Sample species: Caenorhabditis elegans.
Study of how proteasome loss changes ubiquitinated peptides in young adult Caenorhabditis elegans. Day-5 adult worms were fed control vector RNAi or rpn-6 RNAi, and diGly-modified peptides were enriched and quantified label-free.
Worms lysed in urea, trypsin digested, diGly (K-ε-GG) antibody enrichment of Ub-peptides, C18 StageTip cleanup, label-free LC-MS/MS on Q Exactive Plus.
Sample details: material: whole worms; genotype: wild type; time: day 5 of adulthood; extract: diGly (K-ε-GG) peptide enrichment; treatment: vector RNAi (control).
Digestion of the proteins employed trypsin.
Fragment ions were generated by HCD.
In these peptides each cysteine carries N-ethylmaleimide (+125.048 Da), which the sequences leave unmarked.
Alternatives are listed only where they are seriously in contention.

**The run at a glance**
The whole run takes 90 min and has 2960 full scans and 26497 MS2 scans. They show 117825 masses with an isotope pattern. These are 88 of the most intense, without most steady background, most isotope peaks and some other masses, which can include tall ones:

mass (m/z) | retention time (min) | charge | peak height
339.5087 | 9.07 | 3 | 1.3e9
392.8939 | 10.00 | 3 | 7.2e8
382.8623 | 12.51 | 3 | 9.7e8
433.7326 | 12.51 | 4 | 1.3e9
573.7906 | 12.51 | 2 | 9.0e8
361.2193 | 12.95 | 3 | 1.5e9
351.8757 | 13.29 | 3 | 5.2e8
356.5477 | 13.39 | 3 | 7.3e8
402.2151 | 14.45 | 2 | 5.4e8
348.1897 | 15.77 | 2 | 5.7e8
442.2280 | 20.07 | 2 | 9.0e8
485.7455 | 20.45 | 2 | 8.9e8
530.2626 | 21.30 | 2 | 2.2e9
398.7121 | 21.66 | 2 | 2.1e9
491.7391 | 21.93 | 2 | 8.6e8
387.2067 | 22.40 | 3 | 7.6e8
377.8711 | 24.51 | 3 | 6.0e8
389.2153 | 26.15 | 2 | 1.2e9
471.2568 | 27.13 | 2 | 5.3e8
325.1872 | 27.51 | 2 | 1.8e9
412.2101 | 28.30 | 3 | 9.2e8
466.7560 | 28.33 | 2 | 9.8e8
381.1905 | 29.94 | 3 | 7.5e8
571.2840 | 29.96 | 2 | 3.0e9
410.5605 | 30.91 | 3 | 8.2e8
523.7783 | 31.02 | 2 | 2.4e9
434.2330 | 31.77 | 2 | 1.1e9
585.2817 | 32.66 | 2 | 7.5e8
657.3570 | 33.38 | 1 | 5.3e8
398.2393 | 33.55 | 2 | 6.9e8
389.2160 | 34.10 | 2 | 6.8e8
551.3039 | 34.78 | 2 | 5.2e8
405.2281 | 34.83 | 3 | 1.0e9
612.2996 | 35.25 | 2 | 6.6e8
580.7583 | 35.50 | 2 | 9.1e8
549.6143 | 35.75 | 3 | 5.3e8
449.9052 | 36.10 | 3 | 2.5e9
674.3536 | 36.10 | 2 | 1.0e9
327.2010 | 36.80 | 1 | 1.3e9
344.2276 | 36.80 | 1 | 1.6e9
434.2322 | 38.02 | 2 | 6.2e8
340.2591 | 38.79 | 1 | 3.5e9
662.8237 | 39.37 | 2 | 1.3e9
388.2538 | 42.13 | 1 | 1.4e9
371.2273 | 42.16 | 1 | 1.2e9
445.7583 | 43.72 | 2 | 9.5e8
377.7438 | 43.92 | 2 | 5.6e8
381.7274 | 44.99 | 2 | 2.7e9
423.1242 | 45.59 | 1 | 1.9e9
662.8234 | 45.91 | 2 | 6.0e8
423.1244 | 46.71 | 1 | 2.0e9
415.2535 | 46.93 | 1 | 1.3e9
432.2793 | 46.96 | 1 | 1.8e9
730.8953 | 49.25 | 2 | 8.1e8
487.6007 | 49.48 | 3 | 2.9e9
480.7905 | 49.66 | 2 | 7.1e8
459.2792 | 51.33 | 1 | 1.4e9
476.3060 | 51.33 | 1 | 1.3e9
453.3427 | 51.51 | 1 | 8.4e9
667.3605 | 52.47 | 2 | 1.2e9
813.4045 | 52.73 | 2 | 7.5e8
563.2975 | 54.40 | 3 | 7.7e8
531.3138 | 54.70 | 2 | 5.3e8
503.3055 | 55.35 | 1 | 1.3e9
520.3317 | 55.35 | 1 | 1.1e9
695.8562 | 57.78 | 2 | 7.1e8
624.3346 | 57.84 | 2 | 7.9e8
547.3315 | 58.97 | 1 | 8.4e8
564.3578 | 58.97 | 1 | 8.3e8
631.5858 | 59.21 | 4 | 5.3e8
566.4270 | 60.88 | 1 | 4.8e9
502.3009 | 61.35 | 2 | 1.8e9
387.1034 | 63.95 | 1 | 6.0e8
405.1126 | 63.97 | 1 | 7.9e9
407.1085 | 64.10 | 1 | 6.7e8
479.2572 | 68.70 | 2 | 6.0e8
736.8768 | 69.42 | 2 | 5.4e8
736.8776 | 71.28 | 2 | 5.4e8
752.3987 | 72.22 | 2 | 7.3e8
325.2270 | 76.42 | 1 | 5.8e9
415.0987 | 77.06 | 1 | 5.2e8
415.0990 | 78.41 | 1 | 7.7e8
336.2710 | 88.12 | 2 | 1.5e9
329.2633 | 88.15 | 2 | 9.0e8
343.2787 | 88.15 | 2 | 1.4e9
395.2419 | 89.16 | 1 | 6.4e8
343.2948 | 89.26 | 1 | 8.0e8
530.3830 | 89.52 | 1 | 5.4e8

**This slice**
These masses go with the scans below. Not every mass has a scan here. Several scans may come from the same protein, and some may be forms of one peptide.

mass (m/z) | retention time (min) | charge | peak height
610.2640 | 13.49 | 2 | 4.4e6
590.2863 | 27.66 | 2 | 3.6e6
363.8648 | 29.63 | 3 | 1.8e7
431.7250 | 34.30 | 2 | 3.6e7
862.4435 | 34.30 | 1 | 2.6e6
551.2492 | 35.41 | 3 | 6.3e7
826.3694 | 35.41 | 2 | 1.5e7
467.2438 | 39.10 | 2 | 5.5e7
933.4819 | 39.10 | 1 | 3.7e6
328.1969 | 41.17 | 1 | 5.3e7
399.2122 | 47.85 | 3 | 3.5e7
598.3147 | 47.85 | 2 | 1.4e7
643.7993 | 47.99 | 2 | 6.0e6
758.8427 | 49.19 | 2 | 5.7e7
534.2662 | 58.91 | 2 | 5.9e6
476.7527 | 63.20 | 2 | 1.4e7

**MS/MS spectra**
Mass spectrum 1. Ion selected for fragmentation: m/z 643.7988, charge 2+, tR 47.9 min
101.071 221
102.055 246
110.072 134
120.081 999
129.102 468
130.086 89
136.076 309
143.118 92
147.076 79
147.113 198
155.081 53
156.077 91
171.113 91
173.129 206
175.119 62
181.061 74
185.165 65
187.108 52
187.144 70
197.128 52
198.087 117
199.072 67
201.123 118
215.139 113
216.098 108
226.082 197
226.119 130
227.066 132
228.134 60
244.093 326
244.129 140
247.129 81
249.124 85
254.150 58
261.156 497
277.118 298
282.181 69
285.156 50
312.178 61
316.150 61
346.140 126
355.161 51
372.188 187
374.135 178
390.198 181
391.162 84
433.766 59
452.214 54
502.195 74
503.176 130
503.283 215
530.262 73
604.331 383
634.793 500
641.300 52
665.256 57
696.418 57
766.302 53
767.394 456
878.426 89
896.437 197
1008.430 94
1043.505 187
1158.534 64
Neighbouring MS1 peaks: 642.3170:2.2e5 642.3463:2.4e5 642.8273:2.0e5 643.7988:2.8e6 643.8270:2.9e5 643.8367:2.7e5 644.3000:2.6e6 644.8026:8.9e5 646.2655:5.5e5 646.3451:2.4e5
Plausible peptides:
#1 QDFEYTLENK, almost certain, 99%
Peak identities:
101.071	a1+
102.055	Imm-E
120.081	Imm-F
129.102	y1-H2O+
130.086	y1-NH3+
136.076	Imm-Y
147.113	y1+
187.144	internal TL-CO
197.128	internal TL-H2O
215.139	internal TL
216.098	a2+
226.082	b2-H2O+
227.066	b2-NH3+
244.093	b2+
244.129	y2-NH3+
249.124	internal FE-CO
261.156	y2+
277.118	internal FE
372.188	y3-H2O+
374.135	b3-NH3+
390.198	y3+
391.162	b3+
502.195	b4-H2O+
503.176	b4-NH3+
503.283	y4+
604.331	y5+
634.793	parent-H2O++
665.256	b5-H2O+
766.302	b6-H2O+
767.394	y6+
878.426	y7-H2O+
896.437	y7+
1008.430	b8-H2O+
1043.505	y8+
1158.534	y9+

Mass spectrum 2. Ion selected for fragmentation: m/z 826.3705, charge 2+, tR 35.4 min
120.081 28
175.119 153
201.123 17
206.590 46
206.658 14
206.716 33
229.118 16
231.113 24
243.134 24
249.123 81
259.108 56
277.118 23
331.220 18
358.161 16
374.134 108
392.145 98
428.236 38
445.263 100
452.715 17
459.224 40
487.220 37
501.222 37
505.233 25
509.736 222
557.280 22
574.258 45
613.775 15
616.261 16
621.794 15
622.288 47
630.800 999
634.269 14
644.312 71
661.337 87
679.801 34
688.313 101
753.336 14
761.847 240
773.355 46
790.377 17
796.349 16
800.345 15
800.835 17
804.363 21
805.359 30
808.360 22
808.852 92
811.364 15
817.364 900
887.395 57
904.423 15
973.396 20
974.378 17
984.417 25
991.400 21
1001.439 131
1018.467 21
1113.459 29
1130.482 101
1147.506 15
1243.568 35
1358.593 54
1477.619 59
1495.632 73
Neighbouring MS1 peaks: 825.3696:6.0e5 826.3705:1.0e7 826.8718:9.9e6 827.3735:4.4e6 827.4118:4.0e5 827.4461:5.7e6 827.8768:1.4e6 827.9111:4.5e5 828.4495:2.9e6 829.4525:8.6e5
Plausible peptides:
#1 EFDLENNESENRR, almost certain, 99%
Peak identities:
120.081	Imm-F
175.119	y1+
201.123	internal DL-CO
229.118	internal DL
243.134	internal LE
249.123	a2+
259.108	b2-H2O+
277.118	b2+
331.220	y2+
358.161	internal DLE
374.134	b3-H2O+
392.145	b3+
428.236	y3-NH3+
445.263	y3+
452.715	y7++
487.220	b4-H2O+
501.222	y8-NH3++
505.233	b4+
509.736	y8++
557.280	y4-NH3+
574.258	y9++
616.261	b5-H2O+
621.794	y10-H2O++
622.288	y10-NH3++
630.800	y10++
634.269	b5+
644.312	y5-NH3+
661.337	y5+
679.801	y11-NH3++
688.313	y11++
753.336	y12-NH3++
761.847	y12++
773.355	y6-NH3+
790.377	y6+
817.364	parent-H2O++
887.395	y7-NH3+
904.423	y7+
973.396	b8-H2O+
974.378	b8-NH3+
991.400	b8+
1001.439	y8-NH3+
1018.467	y8+
1130.482	y9-NH3+
1147.506	y9+
1243.568	y10-NH3+
1358.593	y11-NH3+
1477.619	b12+

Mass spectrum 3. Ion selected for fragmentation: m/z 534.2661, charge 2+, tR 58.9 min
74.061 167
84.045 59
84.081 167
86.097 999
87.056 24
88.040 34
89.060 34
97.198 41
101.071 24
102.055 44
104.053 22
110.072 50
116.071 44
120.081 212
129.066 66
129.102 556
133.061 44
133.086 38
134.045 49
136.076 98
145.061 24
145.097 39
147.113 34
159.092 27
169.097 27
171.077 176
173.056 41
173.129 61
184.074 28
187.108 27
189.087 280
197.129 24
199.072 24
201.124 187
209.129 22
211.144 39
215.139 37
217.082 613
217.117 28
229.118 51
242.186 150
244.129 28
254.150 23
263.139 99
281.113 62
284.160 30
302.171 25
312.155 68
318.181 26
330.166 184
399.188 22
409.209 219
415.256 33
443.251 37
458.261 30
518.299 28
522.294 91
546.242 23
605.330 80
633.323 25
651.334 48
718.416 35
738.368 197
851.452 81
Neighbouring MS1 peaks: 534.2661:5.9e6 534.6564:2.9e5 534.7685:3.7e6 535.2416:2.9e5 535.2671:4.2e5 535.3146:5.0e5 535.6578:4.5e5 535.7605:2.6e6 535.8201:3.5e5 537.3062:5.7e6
Plausible peptides:
#1 TDLSEIKFD, almost certain, 99%
Peak identities:
74.061	a1+
84.045	Imm-E-H2O
84.081	Imm-K-NH3
86.097	Imm-L/I
88.040	Imm-D
102.055	Imm-E
120.081	Imm-F
134.045	y1+
173.129	internal LS-CO
189.087	a2+
199.072	b2-H2O+
201.124	internal LS
217.082	b2+
229.118	internal DL
242.186	internal IK
281.113	y2+
302.171	a3+
312.155	b3-H2O+
330.166	b3+
399.188	b4-H2O+
409.209	y3+
443.251	internal LSEI
458.261	internal SEIK
518.299	internal EIKF
522.294	y4+
546.242	b5+
633.323	y5-H2O+
651.334	y5+
738.368	y6+
851.452	y7+

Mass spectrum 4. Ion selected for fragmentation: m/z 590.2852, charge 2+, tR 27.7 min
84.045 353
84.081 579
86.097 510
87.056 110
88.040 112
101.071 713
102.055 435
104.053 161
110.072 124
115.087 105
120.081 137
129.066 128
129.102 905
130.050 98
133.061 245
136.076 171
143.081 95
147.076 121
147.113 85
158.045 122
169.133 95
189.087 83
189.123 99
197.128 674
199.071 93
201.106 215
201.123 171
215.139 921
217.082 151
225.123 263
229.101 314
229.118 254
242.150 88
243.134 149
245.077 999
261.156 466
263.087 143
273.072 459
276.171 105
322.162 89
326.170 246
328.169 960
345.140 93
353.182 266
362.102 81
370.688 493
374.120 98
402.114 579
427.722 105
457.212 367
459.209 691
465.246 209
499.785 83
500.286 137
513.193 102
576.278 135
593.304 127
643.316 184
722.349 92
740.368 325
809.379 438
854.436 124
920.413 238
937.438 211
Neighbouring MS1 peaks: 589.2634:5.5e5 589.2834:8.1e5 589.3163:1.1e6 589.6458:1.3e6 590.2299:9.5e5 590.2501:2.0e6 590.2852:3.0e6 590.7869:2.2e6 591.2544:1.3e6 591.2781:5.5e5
Plausible peptides:
#1 EIQSEQGFKN, almost certain, 99%
Peak identities:
84.045	Imm-E-H2O
84.081	Imm-K-NH3
86.097	Imm-L/I
87.056	Imm-N
101.071	Imm-Q
102.055	a1+
120.081	Imm-F
133.061	y1+
215.139	a2+
225.123	b2-H2O+
243.134	b2+
261.156	y2+
345.140	internal QSE
353.182	b3-H2O+
465.246	y4+
576.278	y5-NH3+
593.304	y5+
722.349	y6+
809.379	y7+
920.413	y8-NH3+
937.438	y8+

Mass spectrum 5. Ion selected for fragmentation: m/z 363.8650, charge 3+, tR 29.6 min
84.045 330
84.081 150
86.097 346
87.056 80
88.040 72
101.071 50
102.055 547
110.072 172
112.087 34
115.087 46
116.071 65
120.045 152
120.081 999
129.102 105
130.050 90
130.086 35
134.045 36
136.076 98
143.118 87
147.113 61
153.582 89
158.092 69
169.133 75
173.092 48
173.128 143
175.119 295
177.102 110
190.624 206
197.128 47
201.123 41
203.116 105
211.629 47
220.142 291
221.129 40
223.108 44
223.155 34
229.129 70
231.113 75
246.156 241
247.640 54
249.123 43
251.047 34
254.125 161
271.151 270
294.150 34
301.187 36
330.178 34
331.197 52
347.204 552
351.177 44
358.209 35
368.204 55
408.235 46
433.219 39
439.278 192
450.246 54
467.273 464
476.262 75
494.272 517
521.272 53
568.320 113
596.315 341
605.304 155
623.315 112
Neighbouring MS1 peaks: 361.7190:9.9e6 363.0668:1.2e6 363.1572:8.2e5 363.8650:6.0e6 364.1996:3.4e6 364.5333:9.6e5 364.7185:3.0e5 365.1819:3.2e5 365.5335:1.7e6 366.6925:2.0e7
Plausible peptides:
#1 NRPVEFTAR, almost certain, 99%
Peak identities:
84.045	Imm-E-H2O
87.056	a1+
102.055	Imm-E
112.087	Imm-R-NH3
120.081	Imm-F
158.092	y1-NH3+
169.133	internal PV-CO
173.092	internal TA
175.119	y1+
197.128	internal PV
221.129	internal FT-CO
229.129	y2-NH3+
231.113	internal FT-H2O
246.156	y2+
247.640	y4++
249.123	internal FT
254.125	b2-NH3+
271.151	b2+
330.178	y3-NH3+
347.204	y3+
351.177	b3-NH3+
368.204	b3+
439.278	a4+
450.246	b4-NH3+
467.273	b4+
476.262	y4-H2O+
494.272	y4+
568.320	a5+
596.315	b5+
605.304	y5-H2O+
623.315	y5+

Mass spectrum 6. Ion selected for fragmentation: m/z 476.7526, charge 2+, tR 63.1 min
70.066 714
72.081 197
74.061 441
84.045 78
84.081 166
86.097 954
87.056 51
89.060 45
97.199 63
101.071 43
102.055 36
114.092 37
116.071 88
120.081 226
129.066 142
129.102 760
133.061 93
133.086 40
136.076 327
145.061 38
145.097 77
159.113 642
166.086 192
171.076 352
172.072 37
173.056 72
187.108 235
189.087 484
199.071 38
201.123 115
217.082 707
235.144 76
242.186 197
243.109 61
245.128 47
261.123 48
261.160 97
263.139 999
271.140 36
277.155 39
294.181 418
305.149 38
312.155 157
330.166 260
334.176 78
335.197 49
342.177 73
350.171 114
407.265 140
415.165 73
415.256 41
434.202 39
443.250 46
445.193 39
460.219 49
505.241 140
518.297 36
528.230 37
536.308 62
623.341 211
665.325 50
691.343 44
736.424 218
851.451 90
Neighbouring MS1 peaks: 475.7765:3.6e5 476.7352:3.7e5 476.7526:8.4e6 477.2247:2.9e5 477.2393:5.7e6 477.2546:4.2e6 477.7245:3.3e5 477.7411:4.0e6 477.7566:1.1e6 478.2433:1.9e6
Against scan 3, this peptide measures about 115.03 Da lighter. Shared peaks include that scan's b2+ and b3+. Shifted by that mass: that scan's y2+ to 166.086 (y1+ here), y3+ to 294.181 (y2+ here), y4+ to 407.265 (y3+ here), y5+ to 536.308 (y4+ here), y6+ to 623.341 (y5+ here).
Plausible peptides:
#1 TDLSEIKF, almost certain, 99%
Peak identities:
74.061	a1+
84.045	Imm-E-H2O
84.081	Imm-K-NH3
86.097	Imm-L/I
102.055	Imm-E
120.081	Imm-F
166.086	y1+
189.087	a2+
199.071	b2-H2O+
201.123	internal LS
217.082	b2+
242.186	internal IK
277.155	y2-NH3+
294.181	y2+
312.155	b3-H2O+
330.166	b3+
407.265	y3+
443.250	internal LSEI
445.193	internal DLSE
518.297	y4-H2O+
528.230	b5-H2O+
536.308	y4+
623.341	y5+
736.424	y6+
851.451	y7+

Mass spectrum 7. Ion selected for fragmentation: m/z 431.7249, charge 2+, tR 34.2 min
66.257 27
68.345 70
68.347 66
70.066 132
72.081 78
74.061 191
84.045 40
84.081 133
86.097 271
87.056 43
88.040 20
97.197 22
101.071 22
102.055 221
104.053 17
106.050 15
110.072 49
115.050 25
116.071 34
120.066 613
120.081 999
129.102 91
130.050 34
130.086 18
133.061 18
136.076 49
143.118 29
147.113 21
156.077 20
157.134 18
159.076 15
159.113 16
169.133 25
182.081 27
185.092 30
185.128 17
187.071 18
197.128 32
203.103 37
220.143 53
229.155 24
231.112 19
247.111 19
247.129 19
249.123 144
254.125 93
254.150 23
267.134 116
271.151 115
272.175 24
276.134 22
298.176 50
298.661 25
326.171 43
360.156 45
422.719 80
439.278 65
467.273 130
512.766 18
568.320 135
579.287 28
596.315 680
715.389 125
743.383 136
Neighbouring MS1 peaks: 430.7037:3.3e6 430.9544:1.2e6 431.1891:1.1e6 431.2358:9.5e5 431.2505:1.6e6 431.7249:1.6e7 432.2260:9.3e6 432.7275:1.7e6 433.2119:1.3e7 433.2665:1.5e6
Against scan 5, the neutral mass is about 227.14 Da lighter. Recurring here: that scan's b2+, b4+ and b5+. Moved by the same mass: scan 5's y3+ to 120.066 (y1+ here), y4+ to 267.134 (y2+ here).
Plausible peptides:
#1 NRPVEFT, highly likely, 85%
Peak identities:
70.066	Imm-P
72.081	Imm-V
74.061	Imm-T
84.045	Imm-E-H2O
87.056	a1+
102.055	y1-H2O+
120.066	y1+
120.081	Imm-F
169.133	internal PV-CO
197.128	internal PV
249.123	y2-H2O+
254.125	b2-NH3+
267.134	y2+
271.151	b2+
298.661	b5++
326.171	internal PVE
422.719	parent-H2O++
439.278	a4+
467.273	b4+
568.320	a5+
579.287	b5-NH3+
596.315	b5+
715.389	a6+
743.383	b6+

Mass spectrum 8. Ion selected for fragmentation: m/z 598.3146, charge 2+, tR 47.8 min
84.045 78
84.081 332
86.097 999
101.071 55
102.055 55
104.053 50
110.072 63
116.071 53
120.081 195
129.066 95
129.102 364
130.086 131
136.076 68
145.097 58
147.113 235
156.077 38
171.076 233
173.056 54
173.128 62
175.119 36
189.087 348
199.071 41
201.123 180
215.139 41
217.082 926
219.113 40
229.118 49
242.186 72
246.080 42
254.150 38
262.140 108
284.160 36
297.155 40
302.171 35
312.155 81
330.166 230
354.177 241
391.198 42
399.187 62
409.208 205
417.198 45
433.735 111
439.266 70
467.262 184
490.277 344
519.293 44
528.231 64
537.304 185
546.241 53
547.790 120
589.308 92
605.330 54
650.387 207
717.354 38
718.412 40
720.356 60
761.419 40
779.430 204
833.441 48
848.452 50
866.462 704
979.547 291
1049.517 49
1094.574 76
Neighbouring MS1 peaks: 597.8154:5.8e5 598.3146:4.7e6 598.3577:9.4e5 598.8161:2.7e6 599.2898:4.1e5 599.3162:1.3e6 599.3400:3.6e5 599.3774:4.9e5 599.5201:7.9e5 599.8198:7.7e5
Against scan 3, the neutral mass is about 128.10 Da heavier. Shared peaks include that scan's b2+, b3+ and b5+. Moved by the same mass: scan 3's y1+ to 262.140 (y2+ here), y2+ to 409.208 (y3+ here), y3+ to 537.304 (y4+ here), y4+ to 650.387 (y5+ here), y5+ to 779.430 (y6+ here).
Plausible peptides:
#1 TDLSEIKFDK, almost certain, 99%
Peak identities:
84.045	Imm-E-H2O
84.081	Imm-K-NH3
86.097	Imm-L/I
102.055	Imm-E
120.081	Imm-F
129.102	y1-H2O+
130.086	y1-NH3+
147.113	y1+
173.128	internal LS-CO
189.087	a2+
199.071	b2-H2O+
201.123	internal LS
217.082	b2+
229.118	internal DL
242.186	internal IK
262.140	y2+
302.171	a3+
312.155	b3-H2O+
330.166	b3+
391.198	y3-H2O+
399.187	b4-H2O+
409.208	y3+
417.198	b4+
433.735	y7++
490.277	y8++
519.293	y4-H2O+
528.231	b5-H2O+
537.304	y4+
546.241	b5+
547.790	y9++
589.308	parent-H2O++
650.387	y5+
761.419	y6-H2O+
779.430	y6+
848.452	y7-H2O+
866.462	y7+
979.547	y8+
1049.517	b9+
1094.574	y9+

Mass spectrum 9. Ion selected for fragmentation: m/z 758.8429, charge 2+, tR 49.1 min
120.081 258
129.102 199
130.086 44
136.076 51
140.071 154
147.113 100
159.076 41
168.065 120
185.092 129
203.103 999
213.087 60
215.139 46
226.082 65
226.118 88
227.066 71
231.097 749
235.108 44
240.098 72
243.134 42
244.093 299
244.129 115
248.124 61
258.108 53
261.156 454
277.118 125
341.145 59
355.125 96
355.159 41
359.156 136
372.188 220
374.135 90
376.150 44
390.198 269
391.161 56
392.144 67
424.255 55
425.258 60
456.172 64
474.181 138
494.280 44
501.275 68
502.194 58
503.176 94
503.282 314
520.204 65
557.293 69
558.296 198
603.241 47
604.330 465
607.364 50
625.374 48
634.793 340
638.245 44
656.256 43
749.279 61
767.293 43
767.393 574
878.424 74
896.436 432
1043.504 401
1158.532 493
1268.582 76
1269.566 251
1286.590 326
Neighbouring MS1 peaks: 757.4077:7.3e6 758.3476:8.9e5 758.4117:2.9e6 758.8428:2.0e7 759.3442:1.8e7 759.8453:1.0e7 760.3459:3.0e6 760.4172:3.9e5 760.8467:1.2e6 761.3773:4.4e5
Against scan 1, this peptide measures about 230.09 Da heavier. Recurring here: that scan's y2+, y3+, y4+, y5+, y6+, y7+, y8+ and y9+. Moved by the same mass: that scan's b2+ to 474.181 (b4+ here).
Plausible peptides:
#1 TEQDFEYTLENK, almost certain, 99%
Peak identities:
120.081	Imm-F
129.102	y1-H2O+
130.086	y1-NH3+
136.076	Imm-Y
147.113	y1+
203.103	a2+
213.087	b2-H2O+
215.139	internal TL
231.097	b2+
240.098	internal EQ-H2O
243.134	internal LE
244.093	internal QD
244.129	y2-NH3+
258.108	internal EQ
261.156	y2+
277.118	internal FE
341.145	b3-H2O+
359.156	b3+
372.188	y3-H2O+
374.135	internal DFE-H2O
390.198	y3+
391.161	internal QDF
392.144	internal DFE
456.172	b4-H2O+
474.181	b4+
503.282	y4+
520.204	internal EQDF
603.241	b5-H2O+
604.330	y5+
634.793	y10-H2O++
767.393	y6+
878.424	y7-H2O+
896.436	y7+
1043.504	y8+
1158.532	y9+
1268.582	y10-H2O+
1269.566	y10-NH3+
1286.590	y10+

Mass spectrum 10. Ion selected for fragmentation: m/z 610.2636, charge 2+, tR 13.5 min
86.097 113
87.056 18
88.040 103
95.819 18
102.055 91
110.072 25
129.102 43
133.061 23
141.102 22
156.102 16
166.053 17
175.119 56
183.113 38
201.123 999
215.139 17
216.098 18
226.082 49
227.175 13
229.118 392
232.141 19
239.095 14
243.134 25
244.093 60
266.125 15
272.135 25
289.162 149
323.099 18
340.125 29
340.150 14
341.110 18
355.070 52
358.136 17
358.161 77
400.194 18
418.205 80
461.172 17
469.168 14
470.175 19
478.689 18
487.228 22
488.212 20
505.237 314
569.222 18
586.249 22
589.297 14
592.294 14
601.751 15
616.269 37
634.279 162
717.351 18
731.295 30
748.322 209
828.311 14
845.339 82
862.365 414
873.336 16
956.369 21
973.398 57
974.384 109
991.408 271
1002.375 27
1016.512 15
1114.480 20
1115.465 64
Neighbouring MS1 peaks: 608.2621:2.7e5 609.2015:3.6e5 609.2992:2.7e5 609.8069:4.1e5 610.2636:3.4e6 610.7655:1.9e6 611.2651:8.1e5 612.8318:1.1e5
Plausible peptides:
#1 DLENNESENR, almost certain, 99%
Peak identities:
86.097	Imm-L/I
87.056	Imm-N
88.040	a1+
102.055	Imm-E
175.119	y1+
201.123	a2+
215.139	internal LE-CO
216.098	internal EN-CO
226.082	internal EN-H2O
229.118	b2+
243.134	internal LE
244.093	internal EN
272.135	y2-NH3+
289.162	y2+
340.125	internal ENN-H2O
340.150	b3-H2O+
358.136	internal ENN
358.161	b3+
400.194	y3-H2O+
418.205	y3+
487.228	y4-H2O+
488.212	y4-NH3+
505.237	y4+
569.222	b5-NH3+
586.249	b5+
601.751	parent-NH3++
616.269	y5-H2O+
634.279	y5+
731.295	y6-NH3+
748.322	y6+
845.339	y7-NH3+
862.365	y7+
973.398	y8-H2O+
974.384	y8-NH3+
991.408	y8+

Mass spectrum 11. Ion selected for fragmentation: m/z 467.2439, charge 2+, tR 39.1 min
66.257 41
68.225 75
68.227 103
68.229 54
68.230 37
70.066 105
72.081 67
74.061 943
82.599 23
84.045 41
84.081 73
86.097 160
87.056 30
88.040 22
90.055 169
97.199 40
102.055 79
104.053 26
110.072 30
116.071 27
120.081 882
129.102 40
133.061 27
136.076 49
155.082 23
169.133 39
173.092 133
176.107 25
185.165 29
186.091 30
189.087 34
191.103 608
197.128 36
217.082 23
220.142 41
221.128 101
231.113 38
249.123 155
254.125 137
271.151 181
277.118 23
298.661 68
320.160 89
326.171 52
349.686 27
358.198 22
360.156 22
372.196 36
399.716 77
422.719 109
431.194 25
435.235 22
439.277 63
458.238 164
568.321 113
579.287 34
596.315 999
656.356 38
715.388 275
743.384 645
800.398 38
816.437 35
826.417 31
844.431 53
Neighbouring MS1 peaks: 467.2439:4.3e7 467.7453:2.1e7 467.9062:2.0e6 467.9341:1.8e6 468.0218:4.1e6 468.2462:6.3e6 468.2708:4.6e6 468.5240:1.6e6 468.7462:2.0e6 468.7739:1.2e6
Relative to scan 7, this peptide measures about 71.04 Da heavier. The peaks in common include scan 7's b2+, b5+, b5++ and b6+. Shifted by that mass: that scan's y1+ to 191.103 (y2+ here).
Plausible peptides:
#1 NRPVEFTA, highly likely, 90%
Peak identities:
70.066	Imm-P
72.081	Imm-V
74.061	Imm-T
84.045	Imm-E-H2O
87.056	a1+
90.055	y1+
102.055	Imm-E
120.081	Imm-F
169.133	internal PV-CO
173.092	y2-H2O+
191.103	y2+
197.128	internal PV
221.128	internal FT-CO
231.113	internal FT-H2O
249.123	internal FT
254.125	b2-NH3+
271.151	b2+
277.118	internal EF
298.661	b5++
320.160	y3-H2O+
326.171	internal PVE
372.196	b6++
422.719	b7++
458.238	parent-H2O++
568.321	a5+
579.287	b5-NH3+
596.315	b5+
715.388	a6+
743.384	b6+
816.437	a7+
826.417	b7-H2O+
844.431	b7+

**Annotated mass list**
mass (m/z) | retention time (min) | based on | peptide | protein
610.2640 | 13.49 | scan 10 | DLENNESENR | vit-5 (or a close relative)
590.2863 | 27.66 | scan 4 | EIQSEQGFKN | vit-5 (or a close relative)
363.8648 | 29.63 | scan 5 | NRPVEFTAR | vit-5 (or a close relative)
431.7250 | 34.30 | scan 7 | NRPVEFT | vit-5 (or a close relative)
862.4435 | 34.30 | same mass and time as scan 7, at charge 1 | NRPVEFT | vit-5 (or a close relative)
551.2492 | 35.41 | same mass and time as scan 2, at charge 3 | EFDLENNESENRR | vit-5 (or a close relative)
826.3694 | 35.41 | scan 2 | EFDLENNESENRR | vit-5 (or a close relative)
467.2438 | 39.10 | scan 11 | NRPVEFTA | vit-5 (or a close relative)
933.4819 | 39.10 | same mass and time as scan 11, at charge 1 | NRPVEFTA | vit-5 (or a close relative)
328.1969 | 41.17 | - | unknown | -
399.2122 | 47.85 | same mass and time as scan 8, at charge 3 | TDLSEIKFDK | vit-5 (or a close relative)
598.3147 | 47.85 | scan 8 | TDLSEIKFDK | vit-5 (or a close relative)
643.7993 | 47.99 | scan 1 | QDFEYTLENK | vit-5
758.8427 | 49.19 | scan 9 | TEQDFEYTLENK | vit-5
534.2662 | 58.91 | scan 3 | TDLSEIKFD | vit-5 (or a close relative)
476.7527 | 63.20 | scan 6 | TDLSEIKF | vit-5 (or a close relative)

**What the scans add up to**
- Scans 1, 2, 3, 4, 5, 6, 7, 8, 9, 10 and 11: 11 peptides of Vitellogenin-5 (vit-5, P06125). These scans cover residues 1003-1023, 1032-1041, 1046-1058 and 1067-1076 of its 1603 residues. 9 of the peptides could also come from a close relative.